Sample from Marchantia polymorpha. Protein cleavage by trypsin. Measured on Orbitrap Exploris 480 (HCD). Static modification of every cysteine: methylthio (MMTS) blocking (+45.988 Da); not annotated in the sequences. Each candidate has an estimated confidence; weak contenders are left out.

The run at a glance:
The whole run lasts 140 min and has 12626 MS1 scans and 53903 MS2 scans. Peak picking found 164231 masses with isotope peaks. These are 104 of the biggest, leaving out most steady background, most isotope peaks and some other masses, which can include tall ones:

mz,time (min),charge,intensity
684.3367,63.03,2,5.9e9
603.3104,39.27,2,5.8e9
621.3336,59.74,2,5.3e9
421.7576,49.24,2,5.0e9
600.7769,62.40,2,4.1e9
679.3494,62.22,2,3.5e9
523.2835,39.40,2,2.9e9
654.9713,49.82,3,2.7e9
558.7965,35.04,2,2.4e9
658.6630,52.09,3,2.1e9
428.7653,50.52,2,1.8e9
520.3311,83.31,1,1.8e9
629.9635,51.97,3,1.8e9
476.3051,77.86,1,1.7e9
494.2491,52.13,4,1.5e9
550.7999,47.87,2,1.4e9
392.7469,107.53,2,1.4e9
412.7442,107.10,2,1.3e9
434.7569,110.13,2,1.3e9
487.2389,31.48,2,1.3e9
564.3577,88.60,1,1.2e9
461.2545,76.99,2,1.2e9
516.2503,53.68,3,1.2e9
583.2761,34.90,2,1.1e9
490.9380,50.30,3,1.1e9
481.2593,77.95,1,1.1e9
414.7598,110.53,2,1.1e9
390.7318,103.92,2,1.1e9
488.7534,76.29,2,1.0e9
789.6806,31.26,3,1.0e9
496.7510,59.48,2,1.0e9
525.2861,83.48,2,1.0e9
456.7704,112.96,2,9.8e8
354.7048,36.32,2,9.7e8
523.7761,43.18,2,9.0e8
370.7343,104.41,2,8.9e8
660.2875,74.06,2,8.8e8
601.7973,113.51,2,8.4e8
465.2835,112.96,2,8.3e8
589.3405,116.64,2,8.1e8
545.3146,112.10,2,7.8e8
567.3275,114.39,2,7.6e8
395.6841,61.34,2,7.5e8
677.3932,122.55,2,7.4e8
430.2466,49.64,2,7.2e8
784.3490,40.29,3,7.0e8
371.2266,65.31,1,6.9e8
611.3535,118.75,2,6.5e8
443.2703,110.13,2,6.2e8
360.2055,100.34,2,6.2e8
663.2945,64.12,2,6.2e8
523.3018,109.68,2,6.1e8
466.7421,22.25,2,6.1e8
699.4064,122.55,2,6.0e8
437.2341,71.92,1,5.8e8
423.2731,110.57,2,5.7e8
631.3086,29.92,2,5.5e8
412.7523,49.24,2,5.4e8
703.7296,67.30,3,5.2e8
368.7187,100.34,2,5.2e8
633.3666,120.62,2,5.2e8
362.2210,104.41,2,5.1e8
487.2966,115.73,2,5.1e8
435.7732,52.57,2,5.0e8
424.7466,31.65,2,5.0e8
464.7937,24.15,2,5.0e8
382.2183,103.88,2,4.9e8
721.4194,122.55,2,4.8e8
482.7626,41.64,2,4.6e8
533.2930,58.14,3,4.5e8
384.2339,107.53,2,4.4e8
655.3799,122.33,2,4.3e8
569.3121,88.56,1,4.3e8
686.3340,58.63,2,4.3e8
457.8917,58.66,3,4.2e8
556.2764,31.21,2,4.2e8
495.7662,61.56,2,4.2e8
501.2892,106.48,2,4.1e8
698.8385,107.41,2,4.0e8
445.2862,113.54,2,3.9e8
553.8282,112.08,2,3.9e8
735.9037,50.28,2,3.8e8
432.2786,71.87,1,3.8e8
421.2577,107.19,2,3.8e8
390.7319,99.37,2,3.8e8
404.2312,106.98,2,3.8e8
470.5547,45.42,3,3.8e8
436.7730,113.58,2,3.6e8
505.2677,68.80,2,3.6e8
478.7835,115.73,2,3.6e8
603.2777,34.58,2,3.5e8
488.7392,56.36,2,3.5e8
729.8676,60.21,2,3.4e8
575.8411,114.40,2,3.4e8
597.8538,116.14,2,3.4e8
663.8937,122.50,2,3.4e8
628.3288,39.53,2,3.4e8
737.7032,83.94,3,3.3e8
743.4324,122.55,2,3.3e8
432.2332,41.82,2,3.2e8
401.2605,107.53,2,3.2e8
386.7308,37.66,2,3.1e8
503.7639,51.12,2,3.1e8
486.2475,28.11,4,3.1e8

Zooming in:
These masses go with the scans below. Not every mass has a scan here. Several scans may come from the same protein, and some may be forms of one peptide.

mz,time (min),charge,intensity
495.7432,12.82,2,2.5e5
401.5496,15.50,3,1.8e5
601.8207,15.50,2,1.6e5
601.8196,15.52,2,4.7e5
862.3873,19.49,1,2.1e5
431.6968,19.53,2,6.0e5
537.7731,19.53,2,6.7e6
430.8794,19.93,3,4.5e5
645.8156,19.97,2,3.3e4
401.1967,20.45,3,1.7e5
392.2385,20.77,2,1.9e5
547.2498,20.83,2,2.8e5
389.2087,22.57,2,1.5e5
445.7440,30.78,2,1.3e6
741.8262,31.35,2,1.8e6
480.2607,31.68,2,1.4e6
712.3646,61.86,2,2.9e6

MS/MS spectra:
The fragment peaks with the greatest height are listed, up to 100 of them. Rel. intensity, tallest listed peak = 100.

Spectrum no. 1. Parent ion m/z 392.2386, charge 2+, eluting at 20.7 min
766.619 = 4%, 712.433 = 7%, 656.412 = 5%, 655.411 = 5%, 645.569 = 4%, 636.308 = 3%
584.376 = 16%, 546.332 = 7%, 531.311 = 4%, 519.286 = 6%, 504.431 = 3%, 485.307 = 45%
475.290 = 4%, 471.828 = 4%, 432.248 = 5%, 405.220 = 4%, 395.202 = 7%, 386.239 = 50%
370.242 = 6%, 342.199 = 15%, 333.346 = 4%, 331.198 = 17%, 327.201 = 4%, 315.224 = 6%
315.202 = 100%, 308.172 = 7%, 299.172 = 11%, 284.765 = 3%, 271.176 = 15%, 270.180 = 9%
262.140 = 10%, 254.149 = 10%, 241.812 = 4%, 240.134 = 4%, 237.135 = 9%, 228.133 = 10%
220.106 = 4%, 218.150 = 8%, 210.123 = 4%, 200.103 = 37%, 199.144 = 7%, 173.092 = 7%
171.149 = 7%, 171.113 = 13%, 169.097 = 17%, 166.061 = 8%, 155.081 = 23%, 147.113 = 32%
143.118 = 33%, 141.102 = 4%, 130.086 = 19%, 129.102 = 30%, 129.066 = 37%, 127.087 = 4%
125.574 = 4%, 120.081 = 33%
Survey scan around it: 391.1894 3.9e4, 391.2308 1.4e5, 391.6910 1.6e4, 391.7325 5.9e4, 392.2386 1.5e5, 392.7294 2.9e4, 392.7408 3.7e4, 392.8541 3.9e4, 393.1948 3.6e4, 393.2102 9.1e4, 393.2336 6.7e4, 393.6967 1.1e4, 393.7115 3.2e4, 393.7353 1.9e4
What it could be:
1. AGAVVAPAK | 99%
Interpreted peaks:
129.066 → b(2)
129.102 → y(1)-H2O
130.086 → y(1)-NH3
141.102 → int(AP-CO)
143.118 → int(AV-CO)
147.113 → y(1)
169.097 → int(AP)
171.113 → int(AV)
171.149 → int(VV-CO)
199.144 → int(VV)
200.103 → b(3)
218.150 → y(2)
228.133 → int(GAV)
240.134 → int(APA)
270.180 → int(AVV)
271.176 → a(4)
299.172 → b(4)
315.202 → y(3)
327.201 → int(GAVV)
386.239 → y(4)
485.307 → y(5)
584.376 → y(6)
655.411 → y(7)
712.433 → y(8)

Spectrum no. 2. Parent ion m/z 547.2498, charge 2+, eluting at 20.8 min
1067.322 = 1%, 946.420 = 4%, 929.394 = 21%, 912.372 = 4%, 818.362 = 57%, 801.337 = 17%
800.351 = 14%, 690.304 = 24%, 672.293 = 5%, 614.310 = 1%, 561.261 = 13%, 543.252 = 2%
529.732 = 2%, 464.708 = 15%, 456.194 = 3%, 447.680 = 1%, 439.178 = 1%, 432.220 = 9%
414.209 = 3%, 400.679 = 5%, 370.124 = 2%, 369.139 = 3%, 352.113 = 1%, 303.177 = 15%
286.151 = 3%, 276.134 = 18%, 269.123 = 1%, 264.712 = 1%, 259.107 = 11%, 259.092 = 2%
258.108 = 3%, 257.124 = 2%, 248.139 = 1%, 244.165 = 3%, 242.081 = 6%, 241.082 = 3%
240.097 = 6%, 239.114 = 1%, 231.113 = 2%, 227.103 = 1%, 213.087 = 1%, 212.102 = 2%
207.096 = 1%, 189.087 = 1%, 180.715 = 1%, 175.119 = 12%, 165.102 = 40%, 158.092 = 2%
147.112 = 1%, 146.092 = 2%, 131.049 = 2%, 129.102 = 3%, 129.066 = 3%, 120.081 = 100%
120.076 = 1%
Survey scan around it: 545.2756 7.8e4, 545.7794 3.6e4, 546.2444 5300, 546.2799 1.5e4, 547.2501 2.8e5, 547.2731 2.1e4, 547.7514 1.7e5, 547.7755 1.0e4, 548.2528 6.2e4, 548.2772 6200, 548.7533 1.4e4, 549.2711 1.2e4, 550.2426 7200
What it could be:
1. FQQEEEQR | 99%
Interpreted peaks:
120.081 → F immonium
158.092 → y(1)-NH3
175.119 → y(1)
240.097 → int(QE-H2O)
241.082 → int(EE-H2O)
248.139 → a(2)
257.124 → int(QQ)
258.108 → int(QE)
259.092 → int(EE)
259.107 → b(2)-NH3
276.134 → b(2)
286.151 → y(2)-NH3
303.177 → y(2)
400.679 → y(6)-H2O^2
414.209 → y(3)-H2O
432.220 → y(3)
464.708 → y(7)-H2O^2
543.252 → y(4)-H2O
561.261 → y(4)
672.293 → y(5)-H2O
690.304 → y(5)
800.351 → y(6)-H2O
801.337 → y(6)-NH3
818.362 → y(6)
929.394 → y(7)-NH3
946.420 → y(7)

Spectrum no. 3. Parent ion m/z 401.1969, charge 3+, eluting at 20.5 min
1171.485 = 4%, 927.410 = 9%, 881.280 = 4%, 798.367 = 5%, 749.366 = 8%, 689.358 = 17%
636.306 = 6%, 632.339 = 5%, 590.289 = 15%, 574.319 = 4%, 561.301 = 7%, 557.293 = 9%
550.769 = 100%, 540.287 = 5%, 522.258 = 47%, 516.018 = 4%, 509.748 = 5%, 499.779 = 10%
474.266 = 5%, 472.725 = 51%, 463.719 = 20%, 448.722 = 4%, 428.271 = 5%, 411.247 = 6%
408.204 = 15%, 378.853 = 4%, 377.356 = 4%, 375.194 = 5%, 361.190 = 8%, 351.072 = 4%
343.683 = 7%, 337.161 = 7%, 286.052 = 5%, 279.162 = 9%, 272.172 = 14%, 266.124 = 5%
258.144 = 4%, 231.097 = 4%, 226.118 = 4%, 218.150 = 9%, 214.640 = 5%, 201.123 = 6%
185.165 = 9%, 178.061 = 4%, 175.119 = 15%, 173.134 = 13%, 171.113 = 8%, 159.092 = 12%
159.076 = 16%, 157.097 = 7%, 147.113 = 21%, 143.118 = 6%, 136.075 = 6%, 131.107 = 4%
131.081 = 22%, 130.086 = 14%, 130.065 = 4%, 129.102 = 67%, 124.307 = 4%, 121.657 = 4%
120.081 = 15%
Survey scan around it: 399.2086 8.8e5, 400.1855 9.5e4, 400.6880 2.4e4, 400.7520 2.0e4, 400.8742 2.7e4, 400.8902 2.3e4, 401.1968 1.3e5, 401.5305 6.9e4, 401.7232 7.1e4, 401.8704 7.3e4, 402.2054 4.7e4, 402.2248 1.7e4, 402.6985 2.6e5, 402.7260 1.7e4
What it could be:
1. TGVEEEERPR | 99%
Interpreted peaks:
129.102 → int(GV-CO)
131.081 → a(2)
157.097 → int(GV)
159.076 → b(2)
175.119 → y(1)
214.640 → y(3)^2
258.144 → b(3)
272.172 → y(2)
279.162 → y(4)^2
343.683 → y(5)^2
408.204 → y(6)^2
411.247 → y(3)-NH3
428.271 → y(3)
463.719 → y(7)-H2O^2
472.725 → y(7)^2
522.258 → y(8)^2
540.287 → y(4)-NH3
550.769 → y(9)^2
798.367 → y(6)-NH3
927.410 → y(7)-NH3

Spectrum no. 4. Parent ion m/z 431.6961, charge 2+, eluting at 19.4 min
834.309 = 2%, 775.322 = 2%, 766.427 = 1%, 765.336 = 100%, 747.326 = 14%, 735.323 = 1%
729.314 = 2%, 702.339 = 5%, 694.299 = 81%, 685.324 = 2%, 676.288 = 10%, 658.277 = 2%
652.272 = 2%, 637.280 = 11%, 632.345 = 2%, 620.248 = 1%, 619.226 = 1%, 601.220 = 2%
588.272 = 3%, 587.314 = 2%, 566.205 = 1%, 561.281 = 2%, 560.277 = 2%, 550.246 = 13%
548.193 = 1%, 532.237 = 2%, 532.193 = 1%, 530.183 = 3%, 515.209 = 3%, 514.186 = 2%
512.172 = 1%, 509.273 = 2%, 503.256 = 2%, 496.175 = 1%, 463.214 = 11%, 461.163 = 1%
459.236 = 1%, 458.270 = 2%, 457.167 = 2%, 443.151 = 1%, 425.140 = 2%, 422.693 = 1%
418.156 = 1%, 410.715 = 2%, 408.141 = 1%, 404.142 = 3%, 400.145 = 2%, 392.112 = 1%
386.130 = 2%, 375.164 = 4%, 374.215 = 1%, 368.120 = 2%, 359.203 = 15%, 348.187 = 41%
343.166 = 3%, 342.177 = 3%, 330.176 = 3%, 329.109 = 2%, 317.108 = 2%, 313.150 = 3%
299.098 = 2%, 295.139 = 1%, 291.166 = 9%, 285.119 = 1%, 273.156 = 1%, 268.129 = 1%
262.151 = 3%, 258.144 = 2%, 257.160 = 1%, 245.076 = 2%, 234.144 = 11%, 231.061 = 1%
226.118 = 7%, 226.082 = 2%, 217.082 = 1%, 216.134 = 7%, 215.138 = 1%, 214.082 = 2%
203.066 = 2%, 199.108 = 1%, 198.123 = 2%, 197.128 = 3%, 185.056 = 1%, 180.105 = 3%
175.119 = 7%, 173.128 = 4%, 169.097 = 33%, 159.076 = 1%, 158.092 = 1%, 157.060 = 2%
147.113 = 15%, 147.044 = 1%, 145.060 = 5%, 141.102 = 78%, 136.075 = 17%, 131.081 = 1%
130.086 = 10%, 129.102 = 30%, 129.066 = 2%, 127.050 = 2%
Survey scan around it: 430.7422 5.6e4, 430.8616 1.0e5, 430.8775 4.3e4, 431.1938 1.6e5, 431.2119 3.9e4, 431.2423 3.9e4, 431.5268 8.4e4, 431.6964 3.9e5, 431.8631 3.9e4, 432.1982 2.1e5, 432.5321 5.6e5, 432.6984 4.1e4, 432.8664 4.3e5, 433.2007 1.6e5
What it could be:
1. PAGSSDGGSK | 99%
Interpreted peaks:
127.050 → int(GS-H2O)
129.066 → int(AG)
129.102 → y(1)-H2O
130.086 → y(1)-NH3
141.102 → a(2)
145.060 → int(GS)
147.113 → y(1)
169.097 → b(2)
185.056 → int(SD-H2O)
198.123 → a(3)
203.066 → int(SD)
216.134 → y(2)-H2O
226.118 → b(3)
234.144 → y(2)
273.156 → y(3)-H2O
291.166 → y(3)
295.139 → b(4)-H2O
313.150 → b(4)
317.108 → int(SDGG)
330.176 → y(4)-H2O
348.187 → y(4)
422.693 → precursor-H2O^2
463.214 → y(5)
515.209 → b(6)
532.237 → y(6)-H2O
550.246 → y(6)
620.248 → y(7)-NH3
637.280 → y(7)
676.288 → y(8)-H2O
694.299 → y(8)
747.326 → y(9)-H2O
765.336 → y(9)

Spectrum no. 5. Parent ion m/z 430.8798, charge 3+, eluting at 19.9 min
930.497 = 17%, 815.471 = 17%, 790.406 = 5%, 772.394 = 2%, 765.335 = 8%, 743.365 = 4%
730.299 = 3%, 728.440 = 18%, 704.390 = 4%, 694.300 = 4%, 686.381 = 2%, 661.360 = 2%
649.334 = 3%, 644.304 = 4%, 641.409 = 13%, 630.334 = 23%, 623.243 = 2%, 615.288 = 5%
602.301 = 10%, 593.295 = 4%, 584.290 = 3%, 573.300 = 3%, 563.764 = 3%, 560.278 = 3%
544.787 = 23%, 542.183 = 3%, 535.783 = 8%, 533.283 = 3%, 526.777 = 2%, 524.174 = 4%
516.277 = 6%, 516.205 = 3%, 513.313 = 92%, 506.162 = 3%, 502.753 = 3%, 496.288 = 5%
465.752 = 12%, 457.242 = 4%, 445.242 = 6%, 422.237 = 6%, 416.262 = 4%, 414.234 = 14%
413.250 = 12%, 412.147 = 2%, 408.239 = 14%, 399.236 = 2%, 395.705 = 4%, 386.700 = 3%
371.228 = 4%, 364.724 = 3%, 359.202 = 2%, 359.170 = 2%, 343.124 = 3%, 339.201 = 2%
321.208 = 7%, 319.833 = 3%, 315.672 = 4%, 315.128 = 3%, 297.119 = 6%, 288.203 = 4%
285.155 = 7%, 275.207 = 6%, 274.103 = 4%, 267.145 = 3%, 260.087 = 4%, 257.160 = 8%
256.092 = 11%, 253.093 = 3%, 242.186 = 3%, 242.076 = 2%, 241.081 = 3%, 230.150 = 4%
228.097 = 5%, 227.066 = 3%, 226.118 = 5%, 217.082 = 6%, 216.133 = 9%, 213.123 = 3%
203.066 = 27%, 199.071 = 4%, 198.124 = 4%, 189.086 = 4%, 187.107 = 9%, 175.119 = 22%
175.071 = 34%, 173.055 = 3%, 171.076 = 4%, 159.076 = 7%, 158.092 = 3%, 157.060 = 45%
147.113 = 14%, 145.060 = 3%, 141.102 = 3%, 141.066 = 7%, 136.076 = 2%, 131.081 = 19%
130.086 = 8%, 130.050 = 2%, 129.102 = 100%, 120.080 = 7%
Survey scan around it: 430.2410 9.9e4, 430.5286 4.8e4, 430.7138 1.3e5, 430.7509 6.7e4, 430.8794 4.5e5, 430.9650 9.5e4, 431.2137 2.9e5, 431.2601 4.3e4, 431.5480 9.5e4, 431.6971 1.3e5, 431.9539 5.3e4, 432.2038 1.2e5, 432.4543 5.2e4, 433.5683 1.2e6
What it could be:
1. SDGTDSSKPQLR | 99%
Interpreted peaks:
131.081 → int(GT-CO)
141.066 → int(GT-H2O)
145.060 → int(DG-CO)
158.092 → y(1)-NH3
159.076 → int(GT)
173.055 → int(DG)
175.071 → a(2)
175.119 → y(1)
189.086 → int(TD-CO)
198.124 → int(PQ-CO)
199.071 → int(TD-H2O)
203.066 → b(2)
216.133 → int(SK)
217.082 → int(TD)
226.118 → int(PQ)
242.076 → b(3)-H2O
256.092 → int(DGT-H2O)
257.160 → y(4)^2
260.087 → b(3)
274.103 → int(DGT)
288.203 → y(2)
321.208 → y(5)^2
339.201 → int(PQL)
343.124 → b(4)-H2O
364.724 → y(6)^2
399.236 → y(3)-NH3
408.239 → y(7)^2
416.262 → y(3)
457.242 → y(8)-NH3^2
465.752 → y(8)^2
496.288 → y(4)-NH3
513.313 → y(4)
516.277 → y(9)^2
535.783 → y(10)-H2O^2
544.787 → y(10)^2
593.295 → y(11)-H2O^2
602.301 → y(11)^2
641.409 → y(5)
728.440 → y(6)
815.471 → y(7)
930.497 → y(8)

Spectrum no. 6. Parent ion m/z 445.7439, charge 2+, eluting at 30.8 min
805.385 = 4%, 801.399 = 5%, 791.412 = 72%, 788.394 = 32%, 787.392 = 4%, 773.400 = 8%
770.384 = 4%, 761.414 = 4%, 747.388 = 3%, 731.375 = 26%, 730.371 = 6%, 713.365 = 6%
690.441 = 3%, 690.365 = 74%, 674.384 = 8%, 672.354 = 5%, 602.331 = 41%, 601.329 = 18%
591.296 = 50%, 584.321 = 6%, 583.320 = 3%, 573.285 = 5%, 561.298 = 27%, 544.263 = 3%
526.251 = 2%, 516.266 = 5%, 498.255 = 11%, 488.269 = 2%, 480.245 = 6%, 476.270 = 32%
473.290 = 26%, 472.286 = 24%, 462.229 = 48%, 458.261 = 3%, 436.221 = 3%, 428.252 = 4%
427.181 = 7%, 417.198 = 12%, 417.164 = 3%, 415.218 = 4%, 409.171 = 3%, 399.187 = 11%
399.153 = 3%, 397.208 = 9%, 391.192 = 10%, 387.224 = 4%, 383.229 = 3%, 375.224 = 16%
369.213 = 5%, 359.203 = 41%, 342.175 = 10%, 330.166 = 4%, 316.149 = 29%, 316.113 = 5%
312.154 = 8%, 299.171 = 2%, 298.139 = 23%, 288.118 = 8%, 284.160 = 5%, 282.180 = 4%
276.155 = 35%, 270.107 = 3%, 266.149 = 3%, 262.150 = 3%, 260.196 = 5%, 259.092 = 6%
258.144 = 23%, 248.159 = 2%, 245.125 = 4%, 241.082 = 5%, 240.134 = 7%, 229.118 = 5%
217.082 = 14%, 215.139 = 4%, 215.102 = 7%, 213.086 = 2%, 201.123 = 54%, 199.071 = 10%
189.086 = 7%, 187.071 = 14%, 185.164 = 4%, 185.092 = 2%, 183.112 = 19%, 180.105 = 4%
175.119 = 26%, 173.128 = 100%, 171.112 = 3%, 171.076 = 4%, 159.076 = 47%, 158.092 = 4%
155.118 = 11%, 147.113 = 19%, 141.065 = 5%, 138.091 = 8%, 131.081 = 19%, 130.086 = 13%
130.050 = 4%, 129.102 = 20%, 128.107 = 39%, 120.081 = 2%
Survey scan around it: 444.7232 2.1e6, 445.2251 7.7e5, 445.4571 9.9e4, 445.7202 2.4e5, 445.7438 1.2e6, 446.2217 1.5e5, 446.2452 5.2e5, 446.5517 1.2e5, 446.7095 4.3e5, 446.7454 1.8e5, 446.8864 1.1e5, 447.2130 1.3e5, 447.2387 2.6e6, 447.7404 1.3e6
What it could be:
1. VTVDTVEK | 99%
Interpreted peaks:
129.102 → y(1)-H2O
130.086 → y(1)-NH3
147.113 → y(1)
173.128 → a(2)
183.112 → b(2)-H2O
189.086 → int(DT-CO)
199.071 → int(DT-H2O)
201.123 → b(2)
215.102 → int(VD)
217.082 → int(DT)
229.118 → int(VE)
258.144 → y(2)-H2O
276.155 → y(2)
282.180 → b(3)-H2O
298.139 → int(TVD-H2O)
312.154 → int(TVE-H2O)
316.149 → int(TVD)
330.166 → int(TVE)
375.224 → y(3)
387.224 → a(4)
397.208 → b(4)-H2O
415.218 → b(4)
417.198 → int(TVDT)
458.261 → y(4)-H2O
476.270 → y(4)
488.269 → a(5)
498.255 → b(5)-H2O
516.266 → b(5)
573.285 → y(5)-H2O
591.296 → y(5)
672.354 → y(6)-H2O
690.365 → y(6)
773.400 → y(7)-H2O
791.412 → y(7)
Probable second peptide in the scan: TGEELPSR [z=2] - b(2) 159.076, y(1) 175.119, y(2) 262.150, b(3) 288.118, y(3) 359.203, b(4) 417.164, y(4) 472.286, y(5) 601.329, y(6) 730.371, y(7) 787.392

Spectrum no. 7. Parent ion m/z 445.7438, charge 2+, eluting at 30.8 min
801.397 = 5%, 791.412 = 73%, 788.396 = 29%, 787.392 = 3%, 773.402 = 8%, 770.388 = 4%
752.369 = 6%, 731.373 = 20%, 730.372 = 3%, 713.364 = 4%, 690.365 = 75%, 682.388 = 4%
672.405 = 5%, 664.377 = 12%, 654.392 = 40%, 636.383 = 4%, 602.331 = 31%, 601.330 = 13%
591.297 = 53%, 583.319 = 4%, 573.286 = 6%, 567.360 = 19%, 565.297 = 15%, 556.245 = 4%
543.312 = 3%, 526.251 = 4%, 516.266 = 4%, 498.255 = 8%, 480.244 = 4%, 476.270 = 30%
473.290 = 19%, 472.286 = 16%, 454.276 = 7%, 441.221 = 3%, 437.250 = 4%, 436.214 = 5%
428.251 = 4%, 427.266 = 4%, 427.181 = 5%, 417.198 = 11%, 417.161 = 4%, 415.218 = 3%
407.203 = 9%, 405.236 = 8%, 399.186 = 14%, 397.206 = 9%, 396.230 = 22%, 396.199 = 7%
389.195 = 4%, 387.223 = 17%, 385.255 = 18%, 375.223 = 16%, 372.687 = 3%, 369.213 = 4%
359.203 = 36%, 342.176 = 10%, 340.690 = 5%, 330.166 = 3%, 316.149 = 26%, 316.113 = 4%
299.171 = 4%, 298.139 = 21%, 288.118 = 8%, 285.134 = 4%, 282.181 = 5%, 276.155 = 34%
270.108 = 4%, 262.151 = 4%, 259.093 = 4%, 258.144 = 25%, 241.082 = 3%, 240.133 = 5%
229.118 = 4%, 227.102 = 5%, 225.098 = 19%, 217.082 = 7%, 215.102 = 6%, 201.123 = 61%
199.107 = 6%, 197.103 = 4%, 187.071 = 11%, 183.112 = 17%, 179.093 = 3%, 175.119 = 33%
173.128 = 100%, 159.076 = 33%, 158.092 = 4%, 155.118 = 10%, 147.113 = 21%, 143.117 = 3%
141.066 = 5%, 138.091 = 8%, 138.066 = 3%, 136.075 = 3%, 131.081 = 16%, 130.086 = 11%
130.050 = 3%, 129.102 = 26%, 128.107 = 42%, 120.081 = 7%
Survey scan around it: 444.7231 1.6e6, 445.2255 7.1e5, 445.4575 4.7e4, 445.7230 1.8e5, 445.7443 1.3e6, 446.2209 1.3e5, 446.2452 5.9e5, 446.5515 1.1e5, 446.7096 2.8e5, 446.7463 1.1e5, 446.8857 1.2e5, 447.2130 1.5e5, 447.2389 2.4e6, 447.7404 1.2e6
Same precursor as scan 6 and at about the same time. Recurring here: scan 6's b(5), y(1), y(2), y(3), y(4), y(5), y(6) and y(7).
What it could be:
1. VTVDTVEK | 99%
Interpreted peaks:
129.102 → y(1)-H2O
130.086 → y(1)-NH3
147.113 → y(1)
173.128 → a(2)
183.112 → b(2)-H2O
201.123 → b(2)
215.102 → int(VD)
217.082 → int(DT)
229.118 → int(VE)
258.144 → y(2)-H2O
276.155 → y(2)
282.181 → b(3)-H2O
298.139 → int(TVD-H2O)
316.149 → int(TVD)
330.166 → int(TVE)
375.223 → y(3)
387.223 → a(4)
397.206 → b(4)-H2O
415.218 → b(4)
417.198 → int(TVDT)
476.270 → y(4)
498.255 → b(5)-H2O
516.266 → b(5)
573.286 → y(5)-H2O
591.297 → y(5)
690.365 → y(6)
773.402 → y(7)-H2O
791.412 → y(7)
Probable second peptide in the scan: TGEELPSR [z=2] - b(2) 159.076, y(1) 175.119, y(2) 262.151, b(3) 288.118, y(3) 359.203, b(4) 417.161, y(4) 472.286, y(5) 601.330, y(6) 730.372, y(7) 787.392

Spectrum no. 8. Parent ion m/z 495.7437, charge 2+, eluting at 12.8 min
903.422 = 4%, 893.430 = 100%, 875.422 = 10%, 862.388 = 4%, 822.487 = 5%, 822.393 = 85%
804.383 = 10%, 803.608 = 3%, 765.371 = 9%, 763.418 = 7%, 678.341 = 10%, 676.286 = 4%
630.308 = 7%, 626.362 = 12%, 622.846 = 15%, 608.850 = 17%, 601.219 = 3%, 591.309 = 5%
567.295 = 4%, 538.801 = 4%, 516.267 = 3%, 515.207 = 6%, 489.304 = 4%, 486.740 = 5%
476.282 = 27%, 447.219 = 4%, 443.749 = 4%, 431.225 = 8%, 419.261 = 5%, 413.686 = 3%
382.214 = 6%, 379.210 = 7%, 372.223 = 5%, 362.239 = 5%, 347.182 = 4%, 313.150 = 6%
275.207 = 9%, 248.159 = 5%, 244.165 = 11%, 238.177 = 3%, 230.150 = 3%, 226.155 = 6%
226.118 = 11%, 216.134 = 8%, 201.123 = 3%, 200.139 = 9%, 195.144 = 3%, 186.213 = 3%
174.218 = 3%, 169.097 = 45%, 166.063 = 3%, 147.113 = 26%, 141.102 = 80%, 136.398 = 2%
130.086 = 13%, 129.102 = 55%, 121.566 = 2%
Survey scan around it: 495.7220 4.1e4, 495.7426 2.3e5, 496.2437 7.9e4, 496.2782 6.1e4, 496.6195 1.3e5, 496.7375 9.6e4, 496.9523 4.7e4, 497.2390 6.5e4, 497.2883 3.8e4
Relative to scan 4, this peptide measures about 128.10 Da heavier. The peaks in common include that scan's b(2), b(3), b(4), b(6) and y(1). Moved by the same mass: scan 4's y(2) to 362.239 (y(3) here), y(3) to 419.261 (y(4) here), y(4) to 476.282 (y(5) here), y(5) to 591.309 (y(6) here), y(6) to 678.341 (y(7) here).
What it could be:
1. PAGSSDGGSKK | 99%
Interpreted peaks:
129.102 → y(1)-H2O
130.086 → y(1)-NH3
141.102 → a(2)
147.113 → y(1)
169.097 → b(2)
216.134 → int(SK)
226.118 → b(3)
275.207 → y(2)
313.150 → b(4)
362.239 → y(3)
413.686 → b(10)-H2O^2
419.261 → y(4)
447.219 → y(10)^2
476.282 → y(5)
486.740 → precursor-H2O^2
515.207 → b(6)
591.309 → y(6)
678.341 → y(7)
765.371 → y(8)
804.383 → y(9)-H2O
822.393 → y(9)
875.422 → y(10)-H2O
893.430 → y(10)

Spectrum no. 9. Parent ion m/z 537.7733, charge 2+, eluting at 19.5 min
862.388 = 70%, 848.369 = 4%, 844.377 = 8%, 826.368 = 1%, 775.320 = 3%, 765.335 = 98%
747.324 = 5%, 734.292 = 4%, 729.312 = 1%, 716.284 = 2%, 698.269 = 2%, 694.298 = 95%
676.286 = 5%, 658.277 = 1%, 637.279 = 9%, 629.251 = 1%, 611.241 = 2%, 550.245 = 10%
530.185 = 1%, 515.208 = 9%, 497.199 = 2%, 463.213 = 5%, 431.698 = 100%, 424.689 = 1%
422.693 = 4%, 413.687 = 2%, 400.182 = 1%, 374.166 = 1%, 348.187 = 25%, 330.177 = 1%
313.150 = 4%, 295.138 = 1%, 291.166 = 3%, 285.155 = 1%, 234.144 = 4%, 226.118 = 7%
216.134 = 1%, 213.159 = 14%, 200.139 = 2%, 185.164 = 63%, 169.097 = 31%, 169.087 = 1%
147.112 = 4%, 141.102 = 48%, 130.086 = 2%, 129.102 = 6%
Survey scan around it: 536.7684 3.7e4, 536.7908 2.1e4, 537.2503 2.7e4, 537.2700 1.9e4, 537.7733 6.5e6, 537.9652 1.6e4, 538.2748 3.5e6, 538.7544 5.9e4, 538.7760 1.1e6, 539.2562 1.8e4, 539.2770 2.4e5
Relative to scan 4, the neutral mass is about 212.15 Da heavier. The two peak together, so the shorter may have broken off the longer in the ion source. Shared peaks include that scan's y(2), y(3), y(4), y(5), y(6), y(7), y(8) and y(9).
What it could be:
1. VIPAGSSDGGSK | 99%
Interpreted peaks:
129.102 → y(1)-H2O
130.086 → y(1)-NH3
141.102 → int(PA-CO)
147.112 → y(1)
169.097 → int(PA)
185.164 → a(2)
213.159 → b(2)
216.134 → y(2)-H2O
226.118 → int(PAG)
234.144 → y(2)
291.166 → y(3)
313.150 → int(PAGS)
330.177 → y(4)-H2O
348.187 → y(4)
374.166 → y(9)-H2O^2
400.182 → int(PAGSS)
422.693 → y(10)-H2O^2
431.698 → y(10)^2
463.213 → y(5)
515.208 → int(PAGSSD)
550.245 → y(6)
637.279 → y(7)
676.286 → y(8)-H2O
694.298 → y(8)
747.324 → y(9)-H2O
765.335 → y(9)
844.377 → y(10)-H2O
862.388 → y(10)

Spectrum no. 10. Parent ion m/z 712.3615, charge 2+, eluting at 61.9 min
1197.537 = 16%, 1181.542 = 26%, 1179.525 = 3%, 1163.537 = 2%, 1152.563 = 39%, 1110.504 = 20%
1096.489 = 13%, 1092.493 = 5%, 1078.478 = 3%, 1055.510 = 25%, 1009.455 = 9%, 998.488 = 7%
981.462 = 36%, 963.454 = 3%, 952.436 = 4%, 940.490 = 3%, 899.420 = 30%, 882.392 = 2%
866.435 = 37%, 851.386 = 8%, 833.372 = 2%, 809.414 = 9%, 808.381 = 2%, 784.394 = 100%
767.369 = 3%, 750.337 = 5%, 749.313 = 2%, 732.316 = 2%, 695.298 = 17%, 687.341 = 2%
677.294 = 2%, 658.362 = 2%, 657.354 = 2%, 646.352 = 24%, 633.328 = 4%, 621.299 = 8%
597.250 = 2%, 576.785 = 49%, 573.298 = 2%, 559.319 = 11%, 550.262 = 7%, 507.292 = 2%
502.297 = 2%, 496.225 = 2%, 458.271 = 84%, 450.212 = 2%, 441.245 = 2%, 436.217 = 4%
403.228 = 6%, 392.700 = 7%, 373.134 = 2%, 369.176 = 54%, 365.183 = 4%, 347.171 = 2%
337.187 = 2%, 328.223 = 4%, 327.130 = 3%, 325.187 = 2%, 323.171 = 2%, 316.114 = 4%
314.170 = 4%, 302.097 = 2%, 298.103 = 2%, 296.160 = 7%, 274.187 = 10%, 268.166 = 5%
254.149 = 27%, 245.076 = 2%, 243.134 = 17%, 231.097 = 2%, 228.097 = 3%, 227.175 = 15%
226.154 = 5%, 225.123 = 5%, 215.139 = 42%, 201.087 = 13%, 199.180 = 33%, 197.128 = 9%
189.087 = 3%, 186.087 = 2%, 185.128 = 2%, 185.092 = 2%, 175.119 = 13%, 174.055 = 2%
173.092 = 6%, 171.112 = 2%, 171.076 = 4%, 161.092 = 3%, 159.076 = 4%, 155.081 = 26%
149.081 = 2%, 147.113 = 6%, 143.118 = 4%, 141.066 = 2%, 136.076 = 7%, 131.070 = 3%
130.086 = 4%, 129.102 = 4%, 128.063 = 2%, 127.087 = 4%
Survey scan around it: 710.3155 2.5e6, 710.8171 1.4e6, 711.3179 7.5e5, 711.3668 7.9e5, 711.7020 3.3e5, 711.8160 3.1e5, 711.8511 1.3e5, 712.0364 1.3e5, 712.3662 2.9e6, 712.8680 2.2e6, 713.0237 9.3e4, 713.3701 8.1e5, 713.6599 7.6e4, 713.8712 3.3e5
What it could be:
1. ASLPGVDPNDPSVR | 99%
Interpreted peaks:
127.087 → int(PG-CO)
141.066 → b(2)-H2O
155.081 → int(PG)
159.076 → b(2)
175.119 → y(1)
185.092 → int(PS)
254.149 → b(3)-H2O
268.166 → int(LPG)
274.187 → y(2)
327.130 → int(DPN)
369.176 → int(PGVD)
392.700 → y(7)^2
441.245 → y(4)-NH3
450.212 → y(8)^2
458.271 → y(4)
507.292 → b(6)-H2O
573.298 → y(5)
576.785 → y(11)^2
633.328 → y(12)^2
687.341 → y(6)
767.369 → y(7)-NH3
784.394 → y(7)
882.392 → y(8)-NH3
899.420 → y(8)
981.462 → y(9)-NH3
998.488 → y(9)
1055.510 → y(10)
1152.563 → y(11)

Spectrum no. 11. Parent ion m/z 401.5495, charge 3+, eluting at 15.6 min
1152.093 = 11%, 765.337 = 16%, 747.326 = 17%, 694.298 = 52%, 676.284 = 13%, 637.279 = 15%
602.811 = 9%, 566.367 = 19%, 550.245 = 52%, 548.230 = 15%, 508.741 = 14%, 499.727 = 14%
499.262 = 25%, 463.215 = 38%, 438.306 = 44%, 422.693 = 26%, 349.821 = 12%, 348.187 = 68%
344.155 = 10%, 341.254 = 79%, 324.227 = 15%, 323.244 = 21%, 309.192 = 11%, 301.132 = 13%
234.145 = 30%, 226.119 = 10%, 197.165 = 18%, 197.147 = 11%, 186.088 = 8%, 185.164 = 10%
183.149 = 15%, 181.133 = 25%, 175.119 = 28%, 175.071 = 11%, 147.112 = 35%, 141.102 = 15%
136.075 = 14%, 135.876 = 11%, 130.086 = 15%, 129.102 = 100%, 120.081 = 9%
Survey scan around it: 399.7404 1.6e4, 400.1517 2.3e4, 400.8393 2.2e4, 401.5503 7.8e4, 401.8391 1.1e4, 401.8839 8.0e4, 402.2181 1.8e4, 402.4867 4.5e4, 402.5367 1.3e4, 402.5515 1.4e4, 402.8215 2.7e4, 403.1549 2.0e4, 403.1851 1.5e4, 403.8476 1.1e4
Against scan 9, this peptide measures about 128.09 Da heavier. Shared peaks include scan 9's y(1), y(2), y(4), y(5), y(6), y(7), y(8) and y(9). Shifted by that mass: that scan's b(2) to 341.254 (b(3) here).
What it could be:
1. KVIPAGSSDGGSK | 99%
Interpreted peaks:
129.102 → y(1)-H2O
130.086 → y(1)-NH3
147.112 → y(1)
175.071 → int(SS)
226.119 → int(PAG)
234.145 → y(2)
323.244 → b(3)-H2O
324.227 → b(3)-NH3
341.254 → b(3)
348.187 → y(4)
422.693 → y(10)-H2O^2
438.306 → b(4)
463.215 → y(5)
550.245 → y(6)
566.367 → b(6)
637.279 → y(7)
676.284 → y(8)-H2O
694.298 → y(8)
747.326 → y(9)-H2O
765.337 → y(9)

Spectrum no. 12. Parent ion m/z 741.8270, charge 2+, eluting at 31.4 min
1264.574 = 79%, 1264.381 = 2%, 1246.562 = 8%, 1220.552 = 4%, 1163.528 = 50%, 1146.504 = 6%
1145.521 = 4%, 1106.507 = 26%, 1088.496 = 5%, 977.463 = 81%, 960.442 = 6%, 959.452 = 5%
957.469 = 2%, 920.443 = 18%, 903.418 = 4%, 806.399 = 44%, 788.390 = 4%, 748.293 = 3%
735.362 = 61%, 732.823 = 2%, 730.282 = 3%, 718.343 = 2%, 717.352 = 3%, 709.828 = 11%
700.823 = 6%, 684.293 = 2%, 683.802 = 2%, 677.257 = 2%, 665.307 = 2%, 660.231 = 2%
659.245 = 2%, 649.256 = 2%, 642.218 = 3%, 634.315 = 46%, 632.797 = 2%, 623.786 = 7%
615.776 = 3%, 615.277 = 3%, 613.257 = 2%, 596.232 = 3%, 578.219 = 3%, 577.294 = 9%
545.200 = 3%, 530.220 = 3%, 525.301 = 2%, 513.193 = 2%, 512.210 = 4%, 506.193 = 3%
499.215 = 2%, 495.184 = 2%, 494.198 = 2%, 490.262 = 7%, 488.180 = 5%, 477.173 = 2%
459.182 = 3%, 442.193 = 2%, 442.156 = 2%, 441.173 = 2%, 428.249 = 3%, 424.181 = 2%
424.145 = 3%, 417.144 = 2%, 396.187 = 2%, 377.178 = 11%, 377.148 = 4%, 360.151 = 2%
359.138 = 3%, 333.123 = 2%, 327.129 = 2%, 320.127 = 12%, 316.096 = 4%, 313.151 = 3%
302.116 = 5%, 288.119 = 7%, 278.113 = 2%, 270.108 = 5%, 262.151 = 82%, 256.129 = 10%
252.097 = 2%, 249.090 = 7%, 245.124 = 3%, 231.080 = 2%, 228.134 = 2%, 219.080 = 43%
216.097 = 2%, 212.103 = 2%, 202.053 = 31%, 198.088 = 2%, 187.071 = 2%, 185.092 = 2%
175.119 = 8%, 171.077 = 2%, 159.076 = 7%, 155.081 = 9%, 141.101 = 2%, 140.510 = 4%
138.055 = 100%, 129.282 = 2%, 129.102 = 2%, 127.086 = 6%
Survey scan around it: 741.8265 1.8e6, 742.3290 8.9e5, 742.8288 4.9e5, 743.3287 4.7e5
What it could be:
1. AM(ox)TGEGNATGSLDSR | 99%
Interpreted peaks:
155.081 → b(2)-CH4SO
159.076 → int(TG)
175.119 → y(1)
187.071 → int(GE)
219.080 → b(2)
231.080 → int(M(ox)T-H2O)
245.124 → y(2)-NH3
249.090 → int(M(ox)T)
256.129 → b(3)-CH4SO
262.151 → y(2)
270.108 → int(TGE-H2O)
288.119 → int(TGE)
302.116 → b(3)-H2O
313.151 → b(4)-CH4SO
320.127 → b(3)
359.138 → b(4)-H2O
360.151 → y(3)-NH3
377.148 → b(4)
377.178 → y(3)
442.193 → b(5)-CH4SO
488.180 → b(5)-H2O
490.262 → y(4)
499.215 → b(6)-CH4SO
506.193 → b(5)
545.200 → b(6)-H2O
577.294 → y(5)
613.257 → b(7)-CH4SO
623.786 → y(13)-H2O^2
632.797 → y(13)^2
634.315 → y(6)
649.256 → a(7)
659.245 → b(7)-H2O
660.231 → b(7)-NH3
677.257 → b(7)
684.293 → b(8)-CH4SO
709.828 → precursor-CH4SO^2
717.352 → y(7)-H2O
718.343 → y(7)-NH3
730.282 → b(8)-H2O
732.823 → precursor-H2O^2
735.362 → y(7)
748.293 → b(8)
788.390 → y(8)-H2O
806.399 → y(8)
903.418 → y(9)-NH3
920.443 → y(9)
959.452 → y(10)-H2O
960.442 → y(10)-NH3
977.463 → y(10)
1088.496 → y(11)-H2O
1106.507 → y(11)
1145.521 → y(12)-H2O
1146.504 → y(12)-NH3
1163.528 → y(12)
1246.562 → y(13)-H2O
1264.574 → y(13)

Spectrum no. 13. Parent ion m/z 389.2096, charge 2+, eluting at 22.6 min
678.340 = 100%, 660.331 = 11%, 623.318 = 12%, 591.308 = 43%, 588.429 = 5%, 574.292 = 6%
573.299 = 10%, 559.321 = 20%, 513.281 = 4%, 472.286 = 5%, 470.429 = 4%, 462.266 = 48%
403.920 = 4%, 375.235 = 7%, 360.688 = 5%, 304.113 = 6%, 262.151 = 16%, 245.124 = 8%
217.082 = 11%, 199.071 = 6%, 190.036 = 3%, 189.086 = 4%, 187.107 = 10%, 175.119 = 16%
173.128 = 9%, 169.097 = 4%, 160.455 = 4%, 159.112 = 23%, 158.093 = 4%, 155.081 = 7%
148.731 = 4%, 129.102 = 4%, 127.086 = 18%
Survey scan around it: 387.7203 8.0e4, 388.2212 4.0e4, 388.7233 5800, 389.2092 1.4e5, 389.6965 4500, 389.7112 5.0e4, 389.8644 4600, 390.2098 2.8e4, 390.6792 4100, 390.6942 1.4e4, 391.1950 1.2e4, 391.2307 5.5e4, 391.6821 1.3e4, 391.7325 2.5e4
What it could be:
1. VSESISR | 99%
Interpreted peaks:
158.093 → y(1)-NH3
159.112 → a(2)
169.097 → b(2)-H2O
175.119 → y(1)
187.107 → b(2)
189.086 → int(SE-CO)
199.071 → int(SE-H2O)
217.082 → int(SE)
245.124 → y(2)-NH3
262.151 → y(2)
304.113 → int(SES)
375.235 → y(3)
462.266 → y(4)
573.299 → y(5)-H2O
591.308 → y(5)
660.331 → y(6)-H2O
678.340 → y(6)

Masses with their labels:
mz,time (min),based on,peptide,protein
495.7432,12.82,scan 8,PAGSSDGGSKK,Small ribosomal subunit protein uS17 N-terminal domain-containing protein (A0A176W922)
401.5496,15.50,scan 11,KVIPAGSSDGGSK,Small ribosomal subunit protein uS17 N-terminal domain-containing protein (A0A176W922)
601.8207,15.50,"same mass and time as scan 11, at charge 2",KVIPAGSSDGGSK,Small ribosomal subunit protein uS17 N-terminal domain-containing protein (A0A176W922)
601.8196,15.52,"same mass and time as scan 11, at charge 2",KVIPAGSSDGGSK,Small ribosomal subunit protein uS17 N-terminal domain-containing protein (A0A176W922)
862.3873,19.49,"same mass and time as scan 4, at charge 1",PAGSSDGGSK,Small ribosomal subunit protein uS17 N-terminal domain-containing protein (A0A176W922)
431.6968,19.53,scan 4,PAGSSDGGSK,Small ribosomal subunit protein uS17 N-terminal domain-containing protein (A0A176W922)
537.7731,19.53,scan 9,VIPAGSSDGGSK,Small ribosomal subunit protein uS17 N-terminal domain-containing protein (A0A176W922)
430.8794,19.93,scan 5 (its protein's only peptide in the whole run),SDGTDSSKPQLR,Uncharacterized protein (A0A176VFS9) (rests on one peptide)
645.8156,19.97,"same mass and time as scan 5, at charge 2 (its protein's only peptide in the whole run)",SDGTDSSKPQLR,Uncharacterized protein (A0A176VFS9) (rests on one peptide)
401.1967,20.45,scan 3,TGVEEEERPR,RRM domain-containing protein (A0AAF6AYU8)
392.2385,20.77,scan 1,AGAVVAPAK,RRM domain-containing protein (A0AAF6AYU8)
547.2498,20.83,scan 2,FQQEEEQR,26S proteasome non-ATPase regulatory subunit 4 homolog (A0AAF6BJK2)
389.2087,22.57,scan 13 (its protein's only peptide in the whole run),VSESISR,PHD-type domain-containing protein (A0A176VGU7) (rests on one peptide)
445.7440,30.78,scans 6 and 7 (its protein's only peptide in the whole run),VTVDTVEK,Iron permease FTR1 (A0A176VXR9) (rests on one peptide)
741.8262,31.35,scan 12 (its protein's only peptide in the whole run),AM(ox)TGEGNATGSLDSR,Tubulin gamma chain (A0A176WLS3) (rests on one peptide)
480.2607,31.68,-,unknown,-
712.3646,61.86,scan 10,ASLPGVDPNDPSVR,26S proteasome non-ATPase regulatory subunit 4 homolog (A0AAF6BJK2)

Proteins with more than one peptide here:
- Scans 1 and 3: 2 peptides of RRM domain-containing protein (Mp_3g08890, A0AAF6AYU8). These scans cover residues 190-198 and 751-760 of its 780 residues.
- Scans 2 and 10: 2 peptides of 26S proteasome non-ATPase regulatory subunit 4 homolog (Mp_5g18070, A0AAF6BJK2). These scans cover residues 381-394 and 400-407 of its 420 residues.
- Scans 4, 8, 9 and 11: 4 peptides of Small ribosomal subunit protein uS17 N-terminal domain-containing protein (AXG93_4003s1220, A0A176W922). These scans cover residues 142-155 of its 160 residues.